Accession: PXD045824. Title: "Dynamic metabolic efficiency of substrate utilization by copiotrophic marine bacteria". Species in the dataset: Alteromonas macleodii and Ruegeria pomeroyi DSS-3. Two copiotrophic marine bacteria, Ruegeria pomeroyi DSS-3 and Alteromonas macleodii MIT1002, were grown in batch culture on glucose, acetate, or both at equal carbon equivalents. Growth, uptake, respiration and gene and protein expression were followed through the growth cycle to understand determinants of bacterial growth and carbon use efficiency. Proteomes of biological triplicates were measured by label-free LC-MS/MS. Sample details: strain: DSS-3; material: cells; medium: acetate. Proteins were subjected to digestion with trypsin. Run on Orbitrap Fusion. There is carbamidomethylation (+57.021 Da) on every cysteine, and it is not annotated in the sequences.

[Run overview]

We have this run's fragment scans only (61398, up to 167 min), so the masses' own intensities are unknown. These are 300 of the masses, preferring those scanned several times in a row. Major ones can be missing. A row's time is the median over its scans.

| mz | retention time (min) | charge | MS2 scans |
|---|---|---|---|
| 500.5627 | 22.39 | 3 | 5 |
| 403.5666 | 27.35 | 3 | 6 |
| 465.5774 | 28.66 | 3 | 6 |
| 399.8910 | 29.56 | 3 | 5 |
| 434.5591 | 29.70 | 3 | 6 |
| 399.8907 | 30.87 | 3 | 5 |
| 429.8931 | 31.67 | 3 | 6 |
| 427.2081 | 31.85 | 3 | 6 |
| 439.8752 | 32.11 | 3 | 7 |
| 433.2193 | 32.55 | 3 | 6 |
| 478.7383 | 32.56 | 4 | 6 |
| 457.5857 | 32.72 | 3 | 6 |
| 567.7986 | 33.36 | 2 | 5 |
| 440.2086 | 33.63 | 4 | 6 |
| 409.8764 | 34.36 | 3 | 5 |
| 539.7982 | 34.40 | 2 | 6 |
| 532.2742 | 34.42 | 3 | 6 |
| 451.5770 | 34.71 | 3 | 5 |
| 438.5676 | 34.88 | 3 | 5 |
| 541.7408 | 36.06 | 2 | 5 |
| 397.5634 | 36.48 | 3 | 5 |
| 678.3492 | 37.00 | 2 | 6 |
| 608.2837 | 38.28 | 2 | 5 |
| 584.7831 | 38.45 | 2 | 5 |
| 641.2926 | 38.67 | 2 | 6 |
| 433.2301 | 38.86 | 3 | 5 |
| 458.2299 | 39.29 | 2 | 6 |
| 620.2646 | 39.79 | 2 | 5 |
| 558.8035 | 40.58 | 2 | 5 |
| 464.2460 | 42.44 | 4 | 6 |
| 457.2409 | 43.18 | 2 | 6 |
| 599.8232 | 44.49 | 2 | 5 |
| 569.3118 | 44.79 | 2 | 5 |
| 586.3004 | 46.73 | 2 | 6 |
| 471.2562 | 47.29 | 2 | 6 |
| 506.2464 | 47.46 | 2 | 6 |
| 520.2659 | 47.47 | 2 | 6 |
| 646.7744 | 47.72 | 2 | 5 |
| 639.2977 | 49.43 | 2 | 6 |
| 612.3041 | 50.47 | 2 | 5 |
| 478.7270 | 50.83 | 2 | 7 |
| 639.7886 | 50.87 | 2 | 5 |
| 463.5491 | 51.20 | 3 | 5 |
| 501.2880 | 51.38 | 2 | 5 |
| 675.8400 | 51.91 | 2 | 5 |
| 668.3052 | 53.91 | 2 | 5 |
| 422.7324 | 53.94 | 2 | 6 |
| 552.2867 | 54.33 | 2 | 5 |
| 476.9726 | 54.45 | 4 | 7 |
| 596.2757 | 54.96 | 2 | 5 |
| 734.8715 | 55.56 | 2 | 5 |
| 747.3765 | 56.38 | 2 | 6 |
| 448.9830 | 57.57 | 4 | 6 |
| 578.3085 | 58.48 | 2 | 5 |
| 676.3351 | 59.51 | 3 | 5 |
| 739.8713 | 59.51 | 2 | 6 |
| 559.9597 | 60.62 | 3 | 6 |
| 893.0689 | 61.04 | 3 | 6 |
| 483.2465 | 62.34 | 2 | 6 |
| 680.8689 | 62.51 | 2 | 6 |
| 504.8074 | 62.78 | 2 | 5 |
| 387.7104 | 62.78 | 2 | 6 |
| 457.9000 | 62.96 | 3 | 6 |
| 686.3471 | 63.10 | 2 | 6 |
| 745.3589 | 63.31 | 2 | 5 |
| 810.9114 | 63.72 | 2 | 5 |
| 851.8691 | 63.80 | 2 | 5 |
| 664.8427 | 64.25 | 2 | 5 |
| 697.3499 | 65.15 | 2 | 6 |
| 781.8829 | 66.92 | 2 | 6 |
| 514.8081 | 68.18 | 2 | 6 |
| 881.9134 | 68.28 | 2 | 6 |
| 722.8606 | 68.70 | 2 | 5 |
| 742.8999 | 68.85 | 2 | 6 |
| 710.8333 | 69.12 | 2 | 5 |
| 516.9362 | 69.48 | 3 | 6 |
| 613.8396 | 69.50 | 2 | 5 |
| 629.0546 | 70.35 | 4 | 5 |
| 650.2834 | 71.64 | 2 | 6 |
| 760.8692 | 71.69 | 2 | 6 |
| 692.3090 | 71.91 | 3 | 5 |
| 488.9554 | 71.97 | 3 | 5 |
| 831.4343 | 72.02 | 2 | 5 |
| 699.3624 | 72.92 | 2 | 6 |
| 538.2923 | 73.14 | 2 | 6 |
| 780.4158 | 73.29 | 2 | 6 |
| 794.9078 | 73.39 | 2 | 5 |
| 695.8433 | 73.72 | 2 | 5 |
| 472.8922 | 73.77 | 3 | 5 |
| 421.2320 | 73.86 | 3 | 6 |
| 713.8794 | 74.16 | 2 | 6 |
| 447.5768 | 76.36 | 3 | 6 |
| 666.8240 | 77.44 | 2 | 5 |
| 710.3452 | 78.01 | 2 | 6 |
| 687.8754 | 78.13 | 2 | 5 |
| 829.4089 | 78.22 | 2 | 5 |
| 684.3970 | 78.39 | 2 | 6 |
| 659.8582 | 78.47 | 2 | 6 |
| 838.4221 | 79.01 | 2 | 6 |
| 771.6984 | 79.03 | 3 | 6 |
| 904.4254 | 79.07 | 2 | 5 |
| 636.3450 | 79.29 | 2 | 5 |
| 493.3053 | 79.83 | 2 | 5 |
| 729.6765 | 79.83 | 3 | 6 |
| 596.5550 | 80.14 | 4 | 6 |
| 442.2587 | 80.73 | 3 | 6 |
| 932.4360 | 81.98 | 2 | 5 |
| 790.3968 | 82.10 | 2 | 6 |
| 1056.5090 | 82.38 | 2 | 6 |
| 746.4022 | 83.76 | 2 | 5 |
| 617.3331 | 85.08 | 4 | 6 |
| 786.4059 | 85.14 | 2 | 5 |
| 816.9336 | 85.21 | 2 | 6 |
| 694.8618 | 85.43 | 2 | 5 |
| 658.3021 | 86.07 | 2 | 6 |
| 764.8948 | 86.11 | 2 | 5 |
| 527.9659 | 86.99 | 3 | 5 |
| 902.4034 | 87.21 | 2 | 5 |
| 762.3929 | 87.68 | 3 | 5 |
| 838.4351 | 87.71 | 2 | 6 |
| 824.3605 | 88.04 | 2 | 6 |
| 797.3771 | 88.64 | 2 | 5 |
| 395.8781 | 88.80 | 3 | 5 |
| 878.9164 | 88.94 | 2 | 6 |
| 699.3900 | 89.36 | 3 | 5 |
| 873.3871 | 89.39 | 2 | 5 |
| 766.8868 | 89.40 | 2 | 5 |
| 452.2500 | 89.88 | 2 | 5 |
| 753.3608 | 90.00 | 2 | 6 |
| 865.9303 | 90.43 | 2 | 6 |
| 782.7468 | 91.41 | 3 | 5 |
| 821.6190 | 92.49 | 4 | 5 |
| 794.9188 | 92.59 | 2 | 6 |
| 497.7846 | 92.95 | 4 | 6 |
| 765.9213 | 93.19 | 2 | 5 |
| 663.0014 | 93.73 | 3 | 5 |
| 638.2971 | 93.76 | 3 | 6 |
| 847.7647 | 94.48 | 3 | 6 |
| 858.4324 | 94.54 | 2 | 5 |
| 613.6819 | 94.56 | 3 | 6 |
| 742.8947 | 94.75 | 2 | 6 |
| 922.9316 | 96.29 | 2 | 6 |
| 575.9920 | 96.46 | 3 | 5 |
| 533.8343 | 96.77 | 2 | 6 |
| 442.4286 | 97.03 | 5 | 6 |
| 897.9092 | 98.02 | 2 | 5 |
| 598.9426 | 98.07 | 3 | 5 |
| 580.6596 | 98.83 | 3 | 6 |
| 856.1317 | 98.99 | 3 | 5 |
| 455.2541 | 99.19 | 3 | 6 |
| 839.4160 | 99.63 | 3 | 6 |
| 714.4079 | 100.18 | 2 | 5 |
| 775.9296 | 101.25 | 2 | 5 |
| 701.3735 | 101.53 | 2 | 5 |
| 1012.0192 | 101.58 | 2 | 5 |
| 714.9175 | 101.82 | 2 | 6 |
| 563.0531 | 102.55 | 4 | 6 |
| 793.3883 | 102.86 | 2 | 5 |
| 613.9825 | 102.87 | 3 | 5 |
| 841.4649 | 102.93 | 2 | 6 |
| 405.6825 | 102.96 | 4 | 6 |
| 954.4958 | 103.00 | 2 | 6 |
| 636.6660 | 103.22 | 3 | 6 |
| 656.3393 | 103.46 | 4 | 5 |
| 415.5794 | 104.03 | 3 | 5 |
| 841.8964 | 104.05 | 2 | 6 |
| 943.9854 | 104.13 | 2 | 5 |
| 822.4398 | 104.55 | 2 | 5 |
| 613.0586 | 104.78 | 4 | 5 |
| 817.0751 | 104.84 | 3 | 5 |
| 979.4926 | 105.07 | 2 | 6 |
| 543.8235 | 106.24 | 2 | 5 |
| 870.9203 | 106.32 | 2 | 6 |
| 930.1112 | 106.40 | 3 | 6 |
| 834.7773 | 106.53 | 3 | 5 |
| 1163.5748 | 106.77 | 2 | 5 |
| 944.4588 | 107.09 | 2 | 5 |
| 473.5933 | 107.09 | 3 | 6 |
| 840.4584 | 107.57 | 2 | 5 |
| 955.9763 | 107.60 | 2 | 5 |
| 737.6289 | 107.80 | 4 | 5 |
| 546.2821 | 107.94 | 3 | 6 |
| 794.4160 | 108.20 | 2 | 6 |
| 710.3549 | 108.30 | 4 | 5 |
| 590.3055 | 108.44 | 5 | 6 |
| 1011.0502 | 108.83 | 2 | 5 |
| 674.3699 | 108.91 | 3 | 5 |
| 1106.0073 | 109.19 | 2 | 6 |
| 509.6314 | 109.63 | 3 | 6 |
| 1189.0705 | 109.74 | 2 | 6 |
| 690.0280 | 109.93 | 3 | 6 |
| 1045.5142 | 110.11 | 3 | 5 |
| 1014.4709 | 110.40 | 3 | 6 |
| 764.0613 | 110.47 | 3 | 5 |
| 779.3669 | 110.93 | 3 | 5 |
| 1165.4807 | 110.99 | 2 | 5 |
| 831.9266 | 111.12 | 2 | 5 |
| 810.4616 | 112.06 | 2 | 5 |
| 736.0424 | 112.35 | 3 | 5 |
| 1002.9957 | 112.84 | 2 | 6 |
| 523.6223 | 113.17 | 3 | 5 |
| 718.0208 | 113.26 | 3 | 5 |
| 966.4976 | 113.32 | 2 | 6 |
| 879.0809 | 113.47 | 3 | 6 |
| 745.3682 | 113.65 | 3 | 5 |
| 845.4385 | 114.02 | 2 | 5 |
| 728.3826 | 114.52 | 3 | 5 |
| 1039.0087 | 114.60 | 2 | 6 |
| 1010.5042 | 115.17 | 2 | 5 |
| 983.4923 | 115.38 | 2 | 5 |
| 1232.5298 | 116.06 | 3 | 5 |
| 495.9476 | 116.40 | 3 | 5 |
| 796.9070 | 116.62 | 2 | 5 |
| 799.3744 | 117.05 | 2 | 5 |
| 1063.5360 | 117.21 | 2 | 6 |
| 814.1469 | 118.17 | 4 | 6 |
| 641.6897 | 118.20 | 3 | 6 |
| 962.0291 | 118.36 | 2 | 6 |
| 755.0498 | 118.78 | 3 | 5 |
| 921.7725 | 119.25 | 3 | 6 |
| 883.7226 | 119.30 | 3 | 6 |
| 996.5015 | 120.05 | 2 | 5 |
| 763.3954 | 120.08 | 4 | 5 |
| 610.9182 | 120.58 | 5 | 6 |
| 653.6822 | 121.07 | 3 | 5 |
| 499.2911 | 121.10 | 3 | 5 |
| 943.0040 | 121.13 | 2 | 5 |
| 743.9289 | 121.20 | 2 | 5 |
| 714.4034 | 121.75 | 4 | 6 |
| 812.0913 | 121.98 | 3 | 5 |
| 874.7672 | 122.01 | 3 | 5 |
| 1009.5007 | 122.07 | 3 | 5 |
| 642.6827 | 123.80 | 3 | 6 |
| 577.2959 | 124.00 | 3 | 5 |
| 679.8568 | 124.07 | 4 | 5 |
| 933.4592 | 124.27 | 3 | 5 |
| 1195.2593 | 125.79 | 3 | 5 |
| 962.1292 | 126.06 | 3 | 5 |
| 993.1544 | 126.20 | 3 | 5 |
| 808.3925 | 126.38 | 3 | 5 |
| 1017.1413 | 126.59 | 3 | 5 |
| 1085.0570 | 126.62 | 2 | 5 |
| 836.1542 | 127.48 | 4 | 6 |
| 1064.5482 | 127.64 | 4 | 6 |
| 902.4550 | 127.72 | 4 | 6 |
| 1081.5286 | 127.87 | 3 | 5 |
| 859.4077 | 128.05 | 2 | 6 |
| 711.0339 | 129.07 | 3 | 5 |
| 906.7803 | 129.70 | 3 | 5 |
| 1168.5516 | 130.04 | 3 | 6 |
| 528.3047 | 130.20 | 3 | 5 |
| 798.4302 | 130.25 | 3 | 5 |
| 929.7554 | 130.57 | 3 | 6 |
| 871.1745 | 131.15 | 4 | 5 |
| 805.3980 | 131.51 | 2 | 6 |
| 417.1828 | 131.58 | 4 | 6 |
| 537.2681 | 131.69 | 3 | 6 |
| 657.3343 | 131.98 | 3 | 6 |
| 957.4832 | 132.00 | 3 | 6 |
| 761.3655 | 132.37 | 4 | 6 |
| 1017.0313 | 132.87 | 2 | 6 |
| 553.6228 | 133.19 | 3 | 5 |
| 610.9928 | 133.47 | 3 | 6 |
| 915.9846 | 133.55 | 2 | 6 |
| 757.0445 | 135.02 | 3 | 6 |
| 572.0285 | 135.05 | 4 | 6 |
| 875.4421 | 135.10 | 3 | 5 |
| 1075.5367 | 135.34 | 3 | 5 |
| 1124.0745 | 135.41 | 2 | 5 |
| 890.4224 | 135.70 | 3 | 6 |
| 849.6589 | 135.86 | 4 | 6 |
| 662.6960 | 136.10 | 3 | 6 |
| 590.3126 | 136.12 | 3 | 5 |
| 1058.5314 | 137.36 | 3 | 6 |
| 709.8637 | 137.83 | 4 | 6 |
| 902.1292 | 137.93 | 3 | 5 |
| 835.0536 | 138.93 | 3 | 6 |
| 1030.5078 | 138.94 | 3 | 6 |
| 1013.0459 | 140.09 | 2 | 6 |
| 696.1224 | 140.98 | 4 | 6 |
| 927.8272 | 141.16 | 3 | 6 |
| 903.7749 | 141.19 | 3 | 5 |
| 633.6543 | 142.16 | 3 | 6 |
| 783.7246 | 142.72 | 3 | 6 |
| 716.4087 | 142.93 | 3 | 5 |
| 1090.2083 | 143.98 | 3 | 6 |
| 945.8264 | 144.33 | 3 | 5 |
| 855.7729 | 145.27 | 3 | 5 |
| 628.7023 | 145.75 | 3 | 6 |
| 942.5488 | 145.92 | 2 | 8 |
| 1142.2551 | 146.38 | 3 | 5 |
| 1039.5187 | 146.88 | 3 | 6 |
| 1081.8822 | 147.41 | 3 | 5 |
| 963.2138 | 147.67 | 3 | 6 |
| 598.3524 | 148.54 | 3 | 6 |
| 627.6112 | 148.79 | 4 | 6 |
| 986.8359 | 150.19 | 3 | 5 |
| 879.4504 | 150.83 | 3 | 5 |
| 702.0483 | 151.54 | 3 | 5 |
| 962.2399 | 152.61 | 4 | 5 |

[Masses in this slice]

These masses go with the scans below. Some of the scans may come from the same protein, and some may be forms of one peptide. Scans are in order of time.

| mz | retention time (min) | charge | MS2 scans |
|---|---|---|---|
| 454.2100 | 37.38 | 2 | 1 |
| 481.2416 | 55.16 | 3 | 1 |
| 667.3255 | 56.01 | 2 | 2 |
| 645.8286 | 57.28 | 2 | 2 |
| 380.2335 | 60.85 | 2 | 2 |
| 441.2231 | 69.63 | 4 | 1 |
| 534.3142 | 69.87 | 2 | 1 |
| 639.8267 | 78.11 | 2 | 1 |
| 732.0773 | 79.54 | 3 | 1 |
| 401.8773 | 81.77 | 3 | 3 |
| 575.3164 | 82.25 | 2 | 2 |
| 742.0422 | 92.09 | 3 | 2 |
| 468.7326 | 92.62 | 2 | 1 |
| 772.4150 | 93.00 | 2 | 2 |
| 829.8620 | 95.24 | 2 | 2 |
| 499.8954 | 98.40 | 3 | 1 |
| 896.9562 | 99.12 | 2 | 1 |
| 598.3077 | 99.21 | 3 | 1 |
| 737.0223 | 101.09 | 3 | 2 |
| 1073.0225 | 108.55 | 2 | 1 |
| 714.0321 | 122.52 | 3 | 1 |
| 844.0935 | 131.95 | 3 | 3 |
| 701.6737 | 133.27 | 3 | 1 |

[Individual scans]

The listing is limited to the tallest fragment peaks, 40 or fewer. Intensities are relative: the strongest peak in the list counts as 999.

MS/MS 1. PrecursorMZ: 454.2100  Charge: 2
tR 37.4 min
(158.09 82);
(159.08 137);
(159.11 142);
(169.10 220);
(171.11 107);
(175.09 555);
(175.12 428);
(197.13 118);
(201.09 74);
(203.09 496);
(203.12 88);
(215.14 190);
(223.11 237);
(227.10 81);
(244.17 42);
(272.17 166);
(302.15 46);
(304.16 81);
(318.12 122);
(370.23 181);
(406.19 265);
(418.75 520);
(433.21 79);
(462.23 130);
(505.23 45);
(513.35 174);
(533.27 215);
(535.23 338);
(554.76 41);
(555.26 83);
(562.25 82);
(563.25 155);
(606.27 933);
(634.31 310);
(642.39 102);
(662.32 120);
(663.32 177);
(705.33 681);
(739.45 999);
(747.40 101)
Peak annotations:
y1-NH3	158.09
int(VA)	171.11
a2	175.09
y1	175.12
int(AE)	201.09
b2	203.09
b3	302.15
y2-NH3	318.12
y3	406.19
y4	535.23
b6-H2O	555.26
y5	606.27
y6	705.33
Peptide candidates:
1) AMVAEACR | 99%
From: Methyltransferase, putative (SPO3655, Q5LMA8)

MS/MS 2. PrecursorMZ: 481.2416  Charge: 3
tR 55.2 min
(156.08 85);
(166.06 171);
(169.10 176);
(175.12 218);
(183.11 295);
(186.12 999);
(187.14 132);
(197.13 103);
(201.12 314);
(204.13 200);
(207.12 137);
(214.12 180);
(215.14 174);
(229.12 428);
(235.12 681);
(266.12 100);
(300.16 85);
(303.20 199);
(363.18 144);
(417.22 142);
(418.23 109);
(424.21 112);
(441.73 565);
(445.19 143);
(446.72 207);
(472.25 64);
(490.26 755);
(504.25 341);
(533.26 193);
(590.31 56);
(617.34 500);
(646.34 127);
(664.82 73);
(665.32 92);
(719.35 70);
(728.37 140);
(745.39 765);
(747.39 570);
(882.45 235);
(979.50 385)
Peak annotations:
y1	175.12
a2	201.12
int(PH-CO)	207.12
b2	229.12
int(PH)	235.12
int(HQ)	266.12
b3	300.16
int(PHQ)	363.18
y4	417.22
y8++	441.73
y9++	490.26
y5	504.25
b10-NH3++	533.26
y6	617.34
y12++	664.82
y12++ iso1	665.32
y7-NH3	728.37
y7	745.39
y8	882.45
y9	979.50
Peptide candidates:
1) LDAYPHQLSGGQR | 99%
From: Oligopeptide/dipeptide uptake family ABC transporter, ATP-binding protein (yejF, Q5LMM9)
Another precursor seems to contribute: NVTIDDVGK (2+), giving y2 204.13, b2 214.12, y3 303.20, y4 418.23, y6 646.34, y7 747.39

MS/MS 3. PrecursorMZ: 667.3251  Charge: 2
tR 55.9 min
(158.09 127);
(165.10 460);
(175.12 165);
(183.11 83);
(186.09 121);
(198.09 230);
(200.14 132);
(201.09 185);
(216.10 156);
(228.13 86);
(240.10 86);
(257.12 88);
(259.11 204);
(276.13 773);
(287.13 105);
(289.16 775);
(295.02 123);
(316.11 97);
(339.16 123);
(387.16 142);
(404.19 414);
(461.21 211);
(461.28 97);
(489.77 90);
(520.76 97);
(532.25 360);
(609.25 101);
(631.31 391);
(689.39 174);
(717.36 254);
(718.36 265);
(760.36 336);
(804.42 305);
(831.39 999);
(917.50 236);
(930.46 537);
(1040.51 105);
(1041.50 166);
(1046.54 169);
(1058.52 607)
Peak annotations:
y1-NH3	158.09
y1	175.12
int(QV-CO)	200.14
int(AE)	201.09
int(QV)	228.13
int(QQ)	257.12
b2-NH3	259.11
b2	276.13
y2	289.16
b3-NH3	387.16
b3	404.19
y4	461.21
y10-H2O++	520.76
y5	532.25
y6	631.31
y7	760.36
y8	831.39
b9	930.46
y10-H2O	1040.51
y10-NH3	1041.50
y10	1058.52
Peptide candidates:
1) FQQVAEVAGDNR | 99%
From: Methyltransferase, putative (SPO3655, Q5LMA8)

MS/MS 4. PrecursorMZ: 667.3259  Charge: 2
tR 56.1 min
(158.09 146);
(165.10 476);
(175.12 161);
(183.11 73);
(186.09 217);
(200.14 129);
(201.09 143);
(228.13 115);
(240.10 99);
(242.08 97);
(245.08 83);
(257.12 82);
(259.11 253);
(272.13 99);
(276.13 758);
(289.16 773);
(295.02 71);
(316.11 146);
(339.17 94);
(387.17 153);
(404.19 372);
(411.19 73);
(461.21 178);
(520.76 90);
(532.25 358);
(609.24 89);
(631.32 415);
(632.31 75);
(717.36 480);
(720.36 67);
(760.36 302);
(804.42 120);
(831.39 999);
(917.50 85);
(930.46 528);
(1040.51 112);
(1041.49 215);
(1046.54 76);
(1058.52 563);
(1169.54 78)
The same precursor as scan 3 and at about the same time. The peaks in common include that scan's y1, y2, y4, y5, y6, y7, y8 and y10.
Peak annotations:
y1-NH3	158.09
y1	175.12
int(QV-CO)	200.14
int(AE)	201.09
int(QV)	228.13
int(QQ)	257.12
b2-NH3	259.11
y2-NH3	272.13
b2	276.13
y2	289.16
b3-NH3	387.17
b3	404.19
y4	461.21
y10-H2O++	520.76
y5	532.25
y6	631.32
y7	760.36
y8	831.39
b9	930.46
y10-H2O	1040.51
y10-NH3	1041.49
y10	1058.52
y11-NH3	1169.54
Peptide candidates:
1) FQQVAEVAGDNR | 99%
From: Methyltransferase, putative (SPO3655, Q5LMA8)

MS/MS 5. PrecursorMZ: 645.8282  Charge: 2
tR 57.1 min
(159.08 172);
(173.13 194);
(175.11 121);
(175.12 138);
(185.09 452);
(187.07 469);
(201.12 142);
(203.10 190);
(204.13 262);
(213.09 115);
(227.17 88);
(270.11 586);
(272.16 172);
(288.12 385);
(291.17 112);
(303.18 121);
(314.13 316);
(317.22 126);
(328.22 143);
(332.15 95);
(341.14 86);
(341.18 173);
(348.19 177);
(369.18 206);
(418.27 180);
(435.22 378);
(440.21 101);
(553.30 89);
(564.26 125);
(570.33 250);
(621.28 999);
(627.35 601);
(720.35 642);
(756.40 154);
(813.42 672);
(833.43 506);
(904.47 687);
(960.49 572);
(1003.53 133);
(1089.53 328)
Peak annotations:
a2	159.08
int(TV-CO)	173.13
b2	187.07
int(TV)	201.12
y2	204.13
b3-H2O	270.11
int(TVA)	272.16
b3	288.12
y3	291.17
y4	348.19
b4-H2O	369.18
y5	435.22
b5-H2O	440.21
b6-H2O	553.30
y6	564.26
y7	621.28
y8	720.35
y9	833.43
y10	904.47
y11	1003.53
Peptide candidates:
1) GETVALVGESGSGK | 99%
From: Oligopeptide/dipeptide uptake family ABC transporter, ATP-binding protein (yejF, Q5LMM9)

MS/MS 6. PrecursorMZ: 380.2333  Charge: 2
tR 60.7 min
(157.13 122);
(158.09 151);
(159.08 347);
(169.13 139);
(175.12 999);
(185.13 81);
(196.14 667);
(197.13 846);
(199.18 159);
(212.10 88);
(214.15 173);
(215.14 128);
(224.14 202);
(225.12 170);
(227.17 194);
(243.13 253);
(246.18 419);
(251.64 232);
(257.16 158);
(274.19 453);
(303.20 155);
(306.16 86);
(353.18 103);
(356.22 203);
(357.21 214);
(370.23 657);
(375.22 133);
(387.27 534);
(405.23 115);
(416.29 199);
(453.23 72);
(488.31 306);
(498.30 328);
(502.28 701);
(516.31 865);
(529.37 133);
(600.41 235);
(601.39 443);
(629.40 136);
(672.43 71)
Peak annotations:
b2	159.08
y2	246.18
y3-H2O	357.21
y3	375.22
y4	488.31
y5	601.39
y6	672.43
Peptide candidates:
1) SALLEVK | 99%
From: Oligopeptide/dipeptide uptake family ABC transporter, ATP-binding protein (yejF, Q5LMM9)

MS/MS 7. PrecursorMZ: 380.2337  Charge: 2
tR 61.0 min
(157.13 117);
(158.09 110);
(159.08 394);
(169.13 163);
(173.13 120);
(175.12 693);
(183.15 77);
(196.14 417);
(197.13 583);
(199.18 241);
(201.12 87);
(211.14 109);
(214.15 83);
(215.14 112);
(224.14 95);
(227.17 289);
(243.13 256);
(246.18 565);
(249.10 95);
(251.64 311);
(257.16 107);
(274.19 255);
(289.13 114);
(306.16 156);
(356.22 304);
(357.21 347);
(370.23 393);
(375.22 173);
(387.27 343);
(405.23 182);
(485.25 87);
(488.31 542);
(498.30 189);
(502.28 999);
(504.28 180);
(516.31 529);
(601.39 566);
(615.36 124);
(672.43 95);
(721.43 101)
Same precursor as scan 6 and at about the same time. Recurring here: that scan's b2, y2, y3, y4, y5 and y6.
Peak annotations:
b2	159.08
y2	246.18
int(LLE)	356.22
y3-H2O	357.21
y3	375.22
y4	488.31
y5	601.39
y6	672.43
Peptide candidates:
1) SALLEVK | 99%
From: Oligopeptide/dipeptide uptake family ABC transporter, ATP-binding protein (yejF, Q5LMM9)

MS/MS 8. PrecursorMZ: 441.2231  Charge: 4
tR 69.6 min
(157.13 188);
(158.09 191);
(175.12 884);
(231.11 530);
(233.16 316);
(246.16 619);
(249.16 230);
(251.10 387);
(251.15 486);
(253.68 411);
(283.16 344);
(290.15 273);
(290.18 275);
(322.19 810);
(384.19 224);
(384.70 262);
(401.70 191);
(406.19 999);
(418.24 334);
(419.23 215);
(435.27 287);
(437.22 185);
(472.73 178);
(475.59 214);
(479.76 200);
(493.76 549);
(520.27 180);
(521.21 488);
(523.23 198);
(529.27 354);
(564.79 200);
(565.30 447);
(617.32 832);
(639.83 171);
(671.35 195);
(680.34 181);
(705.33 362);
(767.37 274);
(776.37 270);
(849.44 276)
Peak annotations:
a2	157.13
y1-NH3	158.09
y1	175.12
y2	246.16
int(LH)	251.15
b3	322.19
y3	406.19
b4	435.27
b9++	493.76
b10-H2O++	520.27
y4	521.21
b10++	529.27
b11++	564.79
y6	705.33
y7	776.37
b8	849.44
Peptide candidates:
1) ALHLVEADHAALDCAR | 99%
From: Methyltransferase, putative (SPO3655, Q5LMA8)

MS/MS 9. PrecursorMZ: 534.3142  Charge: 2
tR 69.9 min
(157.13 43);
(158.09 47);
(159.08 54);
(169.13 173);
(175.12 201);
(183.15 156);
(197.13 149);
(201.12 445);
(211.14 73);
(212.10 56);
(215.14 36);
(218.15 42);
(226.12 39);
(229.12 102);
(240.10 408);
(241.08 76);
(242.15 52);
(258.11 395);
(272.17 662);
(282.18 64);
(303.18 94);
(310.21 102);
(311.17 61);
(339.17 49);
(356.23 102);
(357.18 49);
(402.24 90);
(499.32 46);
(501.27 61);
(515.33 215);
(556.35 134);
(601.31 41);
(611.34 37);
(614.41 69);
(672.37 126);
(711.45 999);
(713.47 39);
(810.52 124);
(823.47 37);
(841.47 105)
Peak annotations:
y1-NH3	158.09
int(VP-CO)	169.13
y1	175.12
int(VP)	197.13
b2-H2O	240.10
b2-NH3	241.08
b2	258.11
y3	303.18
int(PVL)	310.21
b3-H2O	339.17
y7++	356.23
b3	357.18
y4	402.24
y5	515.33
y7	711.45
y8	810.52
Peptide candidates:
1) EQVPVLVAGR | 99%
From: Phosphopentomutase (deoB, Q5LPC0)

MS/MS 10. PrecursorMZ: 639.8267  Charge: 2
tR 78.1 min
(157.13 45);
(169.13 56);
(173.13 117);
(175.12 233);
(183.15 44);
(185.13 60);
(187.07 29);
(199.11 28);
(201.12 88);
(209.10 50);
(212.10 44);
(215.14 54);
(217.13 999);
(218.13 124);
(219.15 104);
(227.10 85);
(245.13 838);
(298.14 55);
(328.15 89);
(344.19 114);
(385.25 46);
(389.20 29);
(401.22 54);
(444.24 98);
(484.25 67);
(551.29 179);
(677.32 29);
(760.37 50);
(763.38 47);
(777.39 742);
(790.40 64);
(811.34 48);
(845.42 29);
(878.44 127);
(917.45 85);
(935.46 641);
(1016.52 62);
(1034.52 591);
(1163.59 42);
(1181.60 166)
Peak annotations:
y1	175.12
int(TP)	199.11
a2	217.13
int(PE)	227.10
b2	245.13
int(PEA)	298.14
int(TPE)	328.15
b3	344.19
y7++	389.20
b4	401.22
b5-H2O	484.25
y5	551.29
y7-NH3	760.37
y7	777.39
y8	878.44
y9-H2O	917.45
y9	935.46
y10-H2O	1016.52
y10	1034.52
y11-H2O	1163.59
y11	1181.60
Peptide candidates:
1) PFVGTPEAGFTR | 99%
From: Phosphopentomutase (deoB, Q5LPC0)

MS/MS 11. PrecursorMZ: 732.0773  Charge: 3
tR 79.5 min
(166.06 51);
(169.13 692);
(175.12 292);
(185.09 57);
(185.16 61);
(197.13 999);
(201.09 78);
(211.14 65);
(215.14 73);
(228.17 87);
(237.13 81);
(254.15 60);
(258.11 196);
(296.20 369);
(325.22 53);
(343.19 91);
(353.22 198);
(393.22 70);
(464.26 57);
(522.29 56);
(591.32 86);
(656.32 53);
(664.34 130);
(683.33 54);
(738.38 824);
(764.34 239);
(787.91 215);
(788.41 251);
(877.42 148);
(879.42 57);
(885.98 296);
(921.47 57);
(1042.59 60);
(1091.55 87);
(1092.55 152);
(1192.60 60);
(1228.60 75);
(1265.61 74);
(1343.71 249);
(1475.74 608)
Peak annotations:
y1	175.12
b2-NH3	211.14
b2	228.17
int(VPV)	296.20
b3	325.22
y4	464.26
y6	664.34
y13++	738.38
y14++	787.91
y14++ iso1	788.41
y16++	885.98
y11	1265.61
y13	1475.74
Peptide candidates:
1) VKPVPVVPLTEDQKAEFAAR | 90%
From: Rhamnosyl transferase (SPO3502, Q5LMR1)

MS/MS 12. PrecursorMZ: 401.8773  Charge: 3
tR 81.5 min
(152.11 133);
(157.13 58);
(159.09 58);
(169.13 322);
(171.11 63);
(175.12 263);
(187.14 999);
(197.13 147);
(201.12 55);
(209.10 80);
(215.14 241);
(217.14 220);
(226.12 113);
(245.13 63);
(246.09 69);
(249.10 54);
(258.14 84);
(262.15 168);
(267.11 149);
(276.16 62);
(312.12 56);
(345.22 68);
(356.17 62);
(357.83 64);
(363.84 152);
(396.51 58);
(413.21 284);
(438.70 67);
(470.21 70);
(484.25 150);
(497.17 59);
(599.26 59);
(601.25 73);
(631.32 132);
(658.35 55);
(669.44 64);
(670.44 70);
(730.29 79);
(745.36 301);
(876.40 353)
Peak annotations:
a2	187.14
b2-H2O	197.13
int(AH)	209.10
b2	215.14
int(MN)	246.09
int(HE-H2O)	249.10
y2-H2O	258.14
int(HE)	267.11
y2	276.16
y3	413.21
y7++	438.70
int(NFAH)	470.21
y4	484.25
y5	631.32
y6	745.36
y7	876.40
Peptide candidates:
1) LTIMNFAHEK | 99%
From: Rhamnosyl transferase (SPO3502, Q5LMR1)

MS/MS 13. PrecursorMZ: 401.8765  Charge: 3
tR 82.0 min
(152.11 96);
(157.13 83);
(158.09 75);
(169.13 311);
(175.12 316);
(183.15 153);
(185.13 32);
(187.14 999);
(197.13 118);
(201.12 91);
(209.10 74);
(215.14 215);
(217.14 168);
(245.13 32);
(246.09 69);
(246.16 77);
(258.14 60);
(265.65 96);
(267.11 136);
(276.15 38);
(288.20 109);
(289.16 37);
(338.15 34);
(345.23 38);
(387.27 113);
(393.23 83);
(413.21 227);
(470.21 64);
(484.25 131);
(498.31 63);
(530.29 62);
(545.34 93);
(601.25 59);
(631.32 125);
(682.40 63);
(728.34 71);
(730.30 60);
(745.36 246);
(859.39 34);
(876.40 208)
Same precursor as scan 12. The peaks in common include that scan's b2, y2, y3, y4, y5, y6 and y7.
Peak annotations:
a2	187.14
b2-H2O	197.13
int(AH)	209.10
b2	215.14
int(IM-CO)	217.14
int(IM)	245.13
int(MN)	246.09
y2-H2O	258.14
int(HE)	267.11
y2	276.15
int(AHE)	338.15
y3	413.21
int(NFAH)	470.21
y4	484.25
y5	631.32
y6-NH3	728.34
y6	745.36
y7	876.40
Peptide candidates:
1) LTIMNFAHEK | 99%
From: Rhamnosyl transferase (SPO3502, Q5LMR1)

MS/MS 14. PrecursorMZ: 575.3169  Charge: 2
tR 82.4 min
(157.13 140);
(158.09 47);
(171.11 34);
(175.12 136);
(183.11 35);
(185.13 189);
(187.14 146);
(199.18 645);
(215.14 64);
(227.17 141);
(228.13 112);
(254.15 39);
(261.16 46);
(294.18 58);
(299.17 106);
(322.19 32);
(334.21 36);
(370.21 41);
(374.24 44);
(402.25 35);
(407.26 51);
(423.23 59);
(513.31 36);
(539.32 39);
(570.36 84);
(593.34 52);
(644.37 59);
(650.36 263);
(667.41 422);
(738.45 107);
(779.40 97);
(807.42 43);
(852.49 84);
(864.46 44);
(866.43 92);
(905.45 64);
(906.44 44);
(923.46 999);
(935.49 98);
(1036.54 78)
Peak annotations:
y1-NH3	158.09
int(IG)	171.11
y1	175.12
int(IT-CO)	187.14
a2	199.18
int(IT)	215.14
b2	227.17
int(GGI)	228.13
y2	322.19
y3	423.23
y5	593.34
y6	650.36
y7	779.40
y8	866.43
y9-H2O	905.45
y9-NH3	906.44
y9	923.46
y10	1036.54
Peptide candidates:
1) LIGSEGGITFR | 99%
From: Oligopeptide/dipeptide uptake family ABC transporter, ATP-binding protein (yejF, Q5LMM9)

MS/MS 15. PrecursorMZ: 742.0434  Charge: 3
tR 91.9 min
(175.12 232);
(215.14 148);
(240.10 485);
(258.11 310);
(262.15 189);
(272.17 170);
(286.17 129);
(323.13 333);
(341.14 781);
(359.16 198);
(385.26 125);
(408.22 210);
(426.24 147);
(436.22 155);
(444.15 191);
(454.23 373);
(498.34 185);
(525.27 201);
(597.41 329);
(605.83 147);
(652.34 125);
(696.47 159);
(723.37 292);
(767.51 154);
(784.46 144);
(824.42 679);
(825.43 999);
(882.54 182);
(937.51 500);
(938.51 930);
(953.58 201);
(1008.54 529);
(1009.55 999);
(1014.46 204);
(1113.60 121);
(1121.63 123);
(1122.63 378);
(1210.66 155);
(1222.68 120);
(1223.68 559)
Peak annotations:
y1	175.12
y2	272.17
y3	385.26
y4	498.34
y5	597.41
y11++	605.83
y6	696.47
y7	767.51
y8	882.54
y9	953.58
b10	1014.46
y10	1113.60
y11	1210.66
Peptide candidates:
1) GFHTVAQSDAPCADAVVILPR | 99%
From: Methyltransferase, putative (SPO3655, Q5LMA8)

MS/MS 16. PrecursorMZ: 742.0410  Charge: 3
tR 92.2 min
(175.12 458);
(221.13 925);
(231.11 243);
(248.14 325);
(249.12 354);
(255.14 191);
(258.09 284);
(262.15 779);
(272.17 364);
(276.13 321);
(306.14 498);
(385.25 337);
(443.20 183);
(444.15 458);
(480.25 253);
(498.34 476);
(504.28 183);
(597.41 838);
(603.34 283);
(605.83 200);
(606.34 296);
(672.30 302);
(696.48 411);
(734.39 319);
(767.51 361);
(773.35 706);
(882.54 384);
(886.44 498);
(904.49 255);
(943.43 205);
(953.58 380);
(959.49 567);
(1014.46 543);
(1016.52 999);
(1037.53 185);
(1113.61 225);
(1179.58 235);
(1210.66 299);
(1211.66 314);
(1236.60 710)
The same precursor as scan 15 and at about the same time. The peaks in common include that scan's y5, y6, y7, y8, y9, y10, y11 and y11++.
Peak annotations:
y1	175.12
y2-NH3	255.14
y2	272.17
y3	385.25
b4	443.20
int(DAPC)	444.15
y4	498.34
y5	597.41
y11++	605.83
y11++ iso1	606.34
y6	696.48
y7	767.51
y8	882.54
b9	943.43
y9	953.58
b10	1014.46
y10	1113.61
y11	1210.66
y11 iso1	1211.66
Peptide candidates:
1) GFHTVAQSDAPCADAVVILPR | 99%
From: Methyltransferase, putative (SPO3655, Q5LMA8)
Another precursor seems to contribute: TFGYGPQMVEISR (2+), giving b2 249.12, y2 262.15, b3 306.14, y4 504.28, y5 603.34, y6 734.39, y8 959.49, y9 1016.52, y10 1179.58, y11 1236.60

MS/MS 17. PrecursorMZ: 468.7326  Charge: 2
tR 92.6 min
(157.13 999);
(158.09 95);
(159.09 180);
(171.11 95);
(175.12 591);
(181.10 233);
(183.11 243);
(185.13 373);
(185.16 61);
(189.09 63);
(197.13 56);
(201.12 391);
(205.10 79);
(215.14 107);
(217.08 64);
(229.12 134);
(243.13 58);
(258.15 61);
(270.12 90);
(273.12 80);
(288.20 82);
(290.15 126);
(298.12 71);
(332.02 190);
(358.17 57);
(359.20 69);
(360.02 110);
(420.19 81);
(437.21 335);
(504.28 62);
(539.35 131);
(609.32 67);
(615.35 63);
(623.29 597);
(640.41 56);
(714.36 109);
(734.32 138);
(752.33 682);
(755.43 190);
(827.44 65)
Peak annotations:
a2	157.13
y1-NH3	158.09
imm. W	159.09
y1	175.12
b2	185.13
int(LE-CO)	215.14
int(LE)	243.13
y2-NH3	273.12
y2	290.15
y3-NH3	420.19
y3	437.21
y4	623.29
y5-H2O	734.32
y5	752.33
Peptide candidates:
1) ALEWFDR | 99%
From: Phosphopentomutase (deoB, Q5LPC0)

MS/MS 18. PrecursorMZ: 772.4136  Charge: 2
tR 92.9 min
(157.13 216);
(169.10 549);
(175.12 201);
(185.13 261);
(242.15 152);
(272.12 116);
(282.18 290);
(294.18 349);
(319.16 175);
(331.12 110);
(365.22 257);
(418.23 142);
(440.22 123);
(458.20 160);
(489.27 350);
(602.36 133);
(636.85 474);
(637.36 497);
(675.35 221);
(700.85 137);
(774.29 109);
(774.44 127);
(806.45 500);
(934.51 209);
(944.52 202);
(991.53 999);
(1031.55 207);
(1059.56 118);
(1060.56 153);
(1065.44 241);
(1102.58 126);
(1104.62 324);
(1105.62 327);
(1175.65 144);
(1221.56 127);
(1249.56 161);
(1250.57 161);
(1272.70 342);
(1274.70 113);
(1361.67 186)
Peak annotations:
int(AL-CO)	157.13
int(PA)	169.10
y1	175.12
int(AL)	185.13
int(ALG)	242.15
b3	272.12
int(PAL)	282.18
b5	440.22
y5	489.27
y6	602.36
y13++	636.85
y13++ iso1	637.36
y8	806.45
y9	934.51
y10	991.53
y11	1104.62
y11 iso1	1105.62
y12	1175.65
y13	1272.70
Peptide candidates:
1) AAEPALGQGFITAAAR | 99%
From: Methyltransferase, putative (SPO3655, Q5LMA8)
Another precursor seems to contribute: RADDNMAFSGLAFK (2+), giving y2 294.18, y3 365.22, b4 458.20, b10 1065.44, b12 1249.56

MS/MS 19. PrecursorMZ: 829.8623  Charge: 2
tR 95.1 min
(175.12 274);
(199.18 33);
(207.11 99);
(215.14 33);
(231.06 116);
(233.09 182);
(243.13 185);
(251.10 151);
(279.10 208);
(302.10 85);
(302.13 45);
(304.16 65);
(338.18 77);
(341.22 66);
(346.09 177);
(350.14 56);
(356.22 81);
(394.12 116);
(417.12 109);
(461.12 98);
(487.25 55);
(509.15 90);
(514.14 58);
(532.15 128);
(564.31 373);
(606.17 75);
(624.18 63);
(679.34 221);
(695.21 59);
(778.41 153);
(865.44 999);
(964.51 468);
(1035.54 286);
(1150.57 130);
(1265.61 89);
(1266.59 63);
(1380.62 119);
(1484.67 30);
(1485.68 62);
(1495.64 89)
Peak annotations:
y1	175.12
int(IE-CO)	215.14
int(DD)	231.06
int(IE)	243.13
a2	251.10
b2	279.10
int(DDA)	302.10
int(SVD)	302.13
y2	304.16
int(DDD)	346.09
b3	394.12
int(DDDA)	417.12
int(DDDD)	461.12
b4	509.15
y4	564.31
b5-H2O	606.17
b5	624.18
y5	679.34
b6	695.21
y6	778.41
y7	865.44
y8	964.51
y9	1035.54
y10	1150.57
y11	1265.61
y12	1380.62
y13	1495.64
Peptide candidates:
1) YDDDDAVSVDFIER | 99%
From: Rhamnosyl transferase (SPO3502, Q5LMR1)

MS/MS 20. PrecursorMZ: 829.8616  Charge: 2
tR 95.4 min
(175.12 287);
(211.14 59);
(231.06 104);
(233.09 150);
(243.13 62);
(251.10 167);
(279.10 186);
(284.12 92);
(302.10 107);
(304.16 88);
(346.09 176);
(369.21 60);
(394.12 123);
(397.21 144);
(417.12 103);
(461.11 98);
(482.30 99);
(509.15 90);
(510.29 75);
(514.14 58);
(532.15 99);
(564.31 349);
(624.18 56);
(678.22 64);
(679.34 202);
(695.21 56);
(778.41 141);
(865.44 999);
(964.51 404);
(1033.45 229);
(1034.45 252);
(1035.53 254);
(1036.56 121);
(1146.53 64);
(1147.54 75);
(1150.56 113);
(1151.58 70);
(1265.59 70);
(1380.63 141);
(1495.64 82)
The same precursor as scan 19 and at about the same time. Shared peaks include that scan's y4, y5, y6, y7, y8, y11, y12 and y13.
Peak annotations:
y1	175.12
int(DD)	231.06
int(IE)	243.13
a2	251.10
b2	279.10
int(DDA)	302.10
y2	304.16
int(DDD)	346.09
b3	394.12
int(DDDA)	417.12
int(DDDD)	461.11
b4	509.15
y4	564.31
b5	624.18
y5	679.34
b6	695.21
y6	778.41
y7	865.44
y8	964.51
y11	1265.59
y12	1380.63
y13	1495.64
Peptide candidates:
1) YDDDDAVSVDFIER | 99%
From: Rhamnosyl transferase (SPO3502, Q5LMR1)
Another precursor seems to contribute: LPEGILPCCDVINR (2+), giving b2 211.14, b4 397.21, b5 510.29, y8 1033.45, y9 1146.53

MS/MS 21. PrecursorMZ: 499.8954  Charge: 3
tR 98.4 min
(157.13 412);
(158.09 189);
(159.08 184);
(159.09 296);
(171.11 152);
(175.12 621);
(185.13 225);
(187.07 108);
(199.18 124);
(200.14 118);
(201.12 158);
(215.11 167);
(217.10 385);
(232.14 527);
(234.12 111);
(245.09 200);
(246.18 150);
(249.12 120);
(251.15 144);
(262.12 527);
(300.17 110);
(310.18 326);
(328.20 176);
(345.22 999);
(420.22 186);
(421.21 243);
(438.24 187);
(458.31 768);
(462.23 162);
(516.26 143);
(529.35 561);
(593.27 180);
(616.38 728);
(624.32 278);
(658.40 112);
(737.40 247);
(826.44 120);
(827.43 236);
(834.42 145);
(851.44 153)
Peak annotations: no ion series assigned
Peptide candidates: no peptide assigned

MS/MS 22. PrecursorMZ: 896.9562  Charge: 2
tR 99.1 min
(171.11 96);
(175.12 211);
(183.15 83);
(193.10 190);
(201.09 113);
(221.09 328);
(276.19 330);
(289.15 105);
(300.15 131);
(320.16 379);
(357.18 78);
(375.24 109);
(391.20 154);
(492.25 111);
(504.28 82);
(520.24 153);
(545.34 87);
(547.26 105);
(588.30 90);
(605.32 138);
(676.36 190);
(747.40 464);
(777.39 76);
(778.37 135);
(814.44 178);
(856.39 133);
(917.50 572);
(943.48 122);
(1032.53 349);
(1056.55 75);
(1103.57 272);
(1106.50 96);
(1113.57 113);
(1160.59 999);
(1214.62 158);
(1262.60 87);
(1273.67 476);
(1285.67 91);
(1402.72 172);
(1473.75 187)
Peak annotations:
int(VA)	171.11
y1	175.12
a2	193.10
int(AE)	201.09
b2	221.09
int(VAE)	300.15
b3	320.16
int(LGAD)	357.18
y3	375.24
b4	391.20
y4	504.28
b5	520.24
y5-NH3	588.30
y5	605.32
y6	676.36
y7	747.40
y9	917.50
y10	1032.53
y11	1103.57
y12	1160.59
y13	1273.67
y14	1402.72
y15	1473.75
Peptide candidates:
1) GYVAELGADGIAATETVR | 99%
From: Rhamnosyl transferase (SPO3502, Q5LMR1)

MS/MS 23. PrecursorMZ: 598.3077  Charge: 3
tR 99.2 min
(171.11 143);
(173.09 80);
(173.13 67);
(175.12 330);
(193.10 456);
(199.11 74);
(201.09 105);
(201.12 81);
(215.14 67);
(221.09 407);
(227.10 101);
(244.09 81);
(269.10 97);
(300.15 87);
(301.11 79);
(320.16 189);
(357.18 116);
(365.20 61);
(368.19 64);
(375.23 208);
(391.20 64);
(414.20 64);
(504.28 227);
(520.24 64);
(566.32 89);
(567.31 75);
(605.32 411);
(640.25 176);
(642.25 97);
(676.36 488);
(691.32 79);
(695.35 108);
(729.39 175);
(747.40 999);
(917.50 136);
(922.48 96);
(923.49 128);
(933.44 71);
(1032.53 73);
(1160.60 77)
The same neutral mass as scan 22, at another charge and at about the same time. The peaks in common include that scan's y1, y3, y4, y5, y6, y7, y9 and y10.
Peak annotations:
int(VA)	171.11
int(AT)	173.09
int(TV-CO)	173.13
y1	175.12
a2	193.10
int(AE)	201.09
int(TV)	201.12
b2	221.09
int(GAD)	244.09
int(VAE)	300.15
int(GADG)	301.11
b3	320.16
int(LGAD)	357.18
y7-H2O++	365.20
y3	375.23
b4	391.20
y4	504.28
b5	520.24
y5	605.32
y6	676.36
y7-H2O	729.39
y7	747.40
y9	917.50
b10	933.44
y10	1032.53
Peptide candidates:
1) GYVAELGADGIAATETVR | 99%
From: Rhamnosyl transferase (SPO3502, Q5LMR1)

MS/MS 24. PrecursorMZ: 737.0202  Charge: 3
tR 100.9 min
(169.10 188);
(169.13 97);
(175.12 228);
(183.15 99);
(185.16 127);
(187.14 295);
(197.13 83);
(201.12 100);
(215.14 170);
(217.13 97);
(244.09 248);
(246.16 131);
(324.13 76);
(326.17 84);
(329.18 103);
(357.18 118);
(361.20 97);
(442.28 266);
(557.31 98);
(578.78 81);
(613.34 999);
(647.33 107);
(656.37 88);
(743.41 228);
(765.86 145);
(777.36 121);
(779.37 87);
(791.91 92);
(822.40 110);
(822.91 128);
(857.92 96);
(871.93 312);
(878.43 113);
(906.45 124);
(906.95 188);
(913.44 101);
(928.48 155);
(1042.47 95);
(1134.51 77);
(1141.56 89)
Peak annotations:
y1	175.12
y5	647.33
y13++	765.86
y14++	822.40
y14++ iso1	822.91
y15++	857.92
y16++	906.45
y16++ iso1	906.95
y7	913.44
y8	1042.47
y9	1141.56
Peptide candidates:
1) FSYPAIGGFQVEHETIEER | 99%
From: Rhamnosyl transferase (SPO3502, Q5LMR1)

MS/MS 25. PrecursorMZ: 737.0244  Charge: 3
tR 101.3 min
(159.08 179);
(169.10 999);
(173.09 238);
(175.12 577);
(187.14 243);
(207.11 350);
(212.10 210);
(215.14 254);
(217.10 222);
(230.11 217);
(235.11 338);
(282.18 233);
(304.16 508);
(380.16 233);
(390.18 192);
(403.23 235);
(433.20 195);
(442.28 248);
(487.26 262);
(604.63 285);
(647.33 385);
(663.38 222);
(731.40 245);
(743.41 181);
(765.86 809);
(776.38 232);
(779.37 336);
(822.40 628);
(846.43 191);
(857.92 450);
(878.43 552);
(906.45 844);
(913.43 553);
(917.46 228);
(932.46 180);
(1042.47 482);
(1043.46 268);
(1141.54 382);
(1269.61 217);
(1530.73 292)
The same precursor as scan 24 and at about the same time. The peaks in common include scan 24's y5, y7, y8, y9, y13++, y14++, y15++ and y16++.
Peak annotations:
int(PA)	169.10
y1	175.12
int(TI-CO)	187.14
a2	207.11
int(TI)	215.14
b2-H2O	217.10
b2	235.11
int(PAI)	282.18
y2	304.16
b3-H2O	380.16
int(GGFQ)	390.18
y3	433.20
y16+++	604.63
y5	647.33
y13++	765.86
y6	776.38
y14++	822.40
y15++	857.92
y16++	906.45
y7	913.43
y8	1042.47
y9	1141.54
y10	1269.61
y13	1530.73
Peptide candidates:
1) FSYPAIGGFQVEHETIEER | 99%
From: Rhamnosyl transferase (SPO3502, Q5LMR1)

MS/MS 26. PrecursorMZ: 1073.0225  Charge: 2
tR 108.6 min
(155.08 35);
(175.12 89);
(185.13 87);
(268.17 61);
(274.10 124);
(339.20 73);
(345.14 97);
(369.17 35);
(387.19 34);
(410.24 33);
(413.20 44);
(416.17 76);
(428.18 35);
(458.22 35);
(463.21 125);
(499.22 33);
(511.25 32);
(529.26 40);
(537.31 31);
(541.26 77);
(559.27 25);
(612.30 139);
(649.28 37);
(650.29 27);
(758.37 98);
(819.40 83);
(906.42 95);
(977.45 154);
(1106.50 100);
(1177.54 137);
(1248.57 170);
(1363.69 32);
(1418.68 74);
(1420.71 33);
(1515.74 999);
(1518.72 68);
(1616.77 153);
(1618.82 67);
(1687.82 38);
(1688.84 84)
Peak annotations:
int(PG)	155.08
y1	175.12
b2	185.13
int(PGL)	268.17
int(ASD)	274.10
int(PGLA)	339.20
int(ASDA)	345.14
b4-H2O	369.17
b4	387.19
int(PGLAA)	410.24
b5	458.22
y4	463.21
b6-H2O	511.25
b6	529.26
b7-H2O	612.30
y5	649.28
y15++	758.37
y7	819.40
y8	906.42
y9	977.45
y10	1106.50
y11	1177.54
y12	1248.57
y14	1418.68
y15	1515.74
y16	1616.77
y17	1687.82
Peptide candidates:
1) LASDAATPGLAAEASGLWGCAR | 99%
From: Phosphopentomutase (deoB, Q5LPC0)

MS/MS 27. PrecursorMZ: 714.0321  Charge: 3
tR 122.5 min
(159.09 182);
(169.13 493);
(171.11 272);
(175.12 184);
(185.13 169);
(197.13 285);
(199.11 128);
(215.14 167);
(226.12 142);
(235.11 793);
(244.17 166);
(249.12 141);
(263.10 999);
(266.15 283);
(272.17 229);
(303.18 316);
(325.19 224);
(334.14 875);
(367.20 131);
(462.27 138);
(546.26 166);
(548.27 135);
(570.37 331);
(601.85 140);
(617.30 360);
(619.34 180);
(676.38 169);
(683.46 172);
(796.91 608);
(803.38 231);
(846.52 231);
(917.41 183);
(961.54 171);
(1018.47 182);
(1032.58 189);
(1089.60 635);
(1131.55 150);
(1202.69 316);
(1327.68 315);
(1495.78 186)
Peak annotations:
imm. W	159.09
int(PV-CO)	169.13
int(TP-CO)	171.11
y1	175.12
int(AI)	185.13
int(PV)	197.13
int(TP)	199.11
int(IT)	215.14
a2	235.11
b2	263.10
int(PPA)	266.15
y3	303.18
b3	334.14
int(TPPA)	367.20
int(PPAPV)	462.27
y5	546.26
b5	548.27
y6	617.30
y15++	796.91
y7	803.38
y8	917.41
y9	1018.47
y10	1131.55
y12	1327.68
y14	1495.78
Peptide candidates:
1) DFAITPPAPVLTNWAQDAGR | 99%
From: Phosphopentomutase (deoB, Q5LPC0)
Another precursor seems to contribute: GAPVQTIHPGPAIGSVAVLGADYLGLKPR (4+), giving b3 226.12, y2 272.17, b4 325.19, y5 570.37, y6 683.46, y7 846.52, y8 961.54, y10 1089.60, y11 1202.69

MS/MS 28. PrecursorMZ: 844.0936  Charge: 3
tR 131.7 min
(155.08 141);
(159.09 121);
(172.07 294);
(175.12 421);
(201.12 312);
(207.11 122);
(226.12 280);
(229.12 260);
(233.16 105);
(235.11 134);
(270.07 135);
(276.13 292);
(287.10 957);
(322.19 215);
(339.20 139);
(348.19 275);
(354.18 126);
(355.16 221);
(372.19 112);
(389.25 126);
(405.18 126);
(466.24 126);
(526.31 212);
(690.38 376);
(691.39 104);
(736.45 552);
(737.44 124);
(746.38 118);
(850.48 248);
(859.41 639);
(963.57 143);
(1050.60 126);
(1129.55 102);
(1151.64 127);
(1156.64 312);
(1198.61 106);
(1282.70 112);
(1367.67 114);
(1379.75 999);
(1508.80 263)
Peak annotations:
b2	172.07
y1	175.12
int(IS)	201.12
int(SF-CO)	207.11
int(DI)	229.12
int(SF)	235.11
b3-NH3	270.07
int(FQ)	276.13
b3	287.10
int(ISF)	348.19
int(QEP)	355.16
y3	389.25
int(FQE)	405.18
y4	526.31
y12++	690.38
y6	736.45
y13-NH3++	746.38
y7	850.48
y8	963.57
y9	1050.60
y10	1151.64
y11	1282.70
y12	1379.75
y13	1508.80
Peptide candidates:
1) GNDISFIFQEPMTSLNPLHTIR | 99%
From: Oligopeptide/dipeptide uptake family ABC transporter, ATP-binding protein (yejF, Q5LMM9)

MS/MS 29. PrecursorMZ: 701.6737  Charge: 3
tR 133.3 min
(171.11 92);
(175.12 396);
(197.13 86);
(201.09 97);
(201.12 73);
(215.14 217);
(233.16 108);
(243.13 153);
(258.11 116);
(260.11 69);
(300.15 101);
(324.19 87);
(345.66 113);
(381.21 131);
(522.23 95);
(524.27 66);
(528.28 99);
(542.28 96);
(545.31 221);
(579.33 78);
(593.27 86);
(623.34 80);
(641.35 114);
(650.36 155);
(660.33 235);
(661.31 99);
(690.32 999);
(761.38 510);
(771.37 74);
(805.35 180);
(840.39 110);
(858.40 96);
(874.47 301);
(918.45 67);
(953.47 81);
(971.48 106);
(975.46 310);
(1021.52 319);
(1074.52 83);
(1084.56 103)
Peak annotations:
int(VA)	171.11
y1	175.12
int(AE)	201.09
a2	215.14
b2	243.13
int(QE)	258.11
int(MQ)	260.11
int(VAE)	300.15
b3-H2O	324.19
y6++	345.66
y4	522.23
b5-H2O	524.27
b5	542.28
y5	593.27
b6-H2O	623.34
b6	641.35
y6	690.32
y7	805.35
y9	975.46
y10	1074.52
Peptide candidates:
1) ELVAEVMQEVGLDPATMDR | 99%
From: Oligopeptide/dipeptide uptake family ABC transporter, ATP-binding protein (yejF, Q5LMM9)

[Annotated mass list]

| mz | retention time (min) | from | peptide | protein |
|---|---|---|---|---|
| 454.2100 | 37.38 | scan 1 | AMVAEACR | Methyltransferase, putative (Q5LMA8) |
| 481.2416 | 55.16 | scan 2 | LDAYPHQLSGGQR | yejF |
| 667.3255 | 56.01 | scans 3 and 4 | FQQVAEVAGDNR | Methyltransferase, putative (Q5LMA8) |
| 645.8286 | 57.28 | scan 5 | GETVALVGESGSGK | yejF |
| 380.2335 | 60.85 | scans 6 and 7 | SALLEVK | yejF |
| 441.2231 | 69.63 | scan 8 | ALHLVEADHAALDCAR | Methyltransferase, putative (Q5LMA8) |
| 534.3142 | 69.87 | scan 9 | EQVPVLVAGR | deoB |
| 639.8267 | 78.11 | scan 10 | PFVGTPEAGFTR | deoB |
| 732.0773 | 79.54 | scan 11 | VKPVPVVPLTEDQKAEFAAR | Rhamnosyl transferase (Q5LMR1) |
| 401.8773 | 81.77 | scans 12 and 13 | LTIMNFAHEK | Rhamnosyl transferase (Q5LMR1) |
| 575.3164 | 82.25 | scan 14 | LIGSEGGITFR | yejF |
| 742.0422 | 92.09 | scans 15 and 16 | GFHTVAQSDAPCADAVVILPR | Methyltransferase, putative (Q5LMA8) |
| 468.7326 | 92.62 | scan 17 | ALEWFDR | deoB |
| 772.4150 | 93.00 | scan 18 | AAEPALGQGFITAAAR | Methyltransferase, putative (Q5LMA8) |
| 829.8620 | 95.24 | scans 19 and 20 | YDDDDAVSVDFIER | Rhamnosyl transferase (Q5LMR1) |
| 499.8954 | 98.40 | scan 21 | unlabelled | - |
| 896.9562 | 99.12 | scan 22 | GYVAELGADGIAATETVR | Rhamnosyl transferase (Q5LMR1) |
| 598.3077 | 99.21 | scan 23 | GYVAELGADGIAATETVR | Rhamnosyl transferase (Q5LMR1) |
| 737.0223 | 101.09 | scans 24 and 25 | FSYPAIGGFQVEHETIEER | Rhamnosyl transferase (Q5LMR1) |
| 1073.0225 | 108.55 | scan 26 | LASDAATPGLAAEASGLWGCAR | deoB |
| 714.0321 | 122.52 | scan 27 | DFAITPPAPVLTNWAQDAGR | deoB |
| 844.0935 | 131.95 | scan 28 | GNDISFIFQEPMTSLNPLHTIR | yejF |
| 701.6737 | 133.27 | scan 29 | ELVAEVMQEVGLDPATMDR | yejF |

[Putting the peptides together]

- Scans 1, 3, 4, 8, 15, 16 and 18: 5 peptides of Methyltransferase, putative (SPO3655, Q5LMA8). These scans cover residues 54-74, 81-88, 205-220, 258-273 and 299-310 of its 321 residues.
- Scans 2, 5, 6, 7, 14, 28 and 29: 6 peptides of Oligopeptide/dipeptide uptake family ABC transporter, ATP-binding protein (yejF, Q5LMM9). These scans cover residues 2-8, 34-47, 88-109, 147-159, 332-342 and 399-417 of its 526 residues.
- Scans 9, 10, 17, 26 and 27: 5 peptides of Phosphopentomutase (deoB, Q5LPC0). These scans cover residues 72-93, 216-227, 233-252, 320-326 and 361-370 of its 403 residues.
- Scans 11, 12, 13, 19, 20, 22, 23, 24 and 25: 5 peptides of Rhamnosyl transferase (SPO3502, Q5LMR1). These scans cover residues 14-32, 127-140, 165-182, 199-208 and 239-258 of its 273 residues.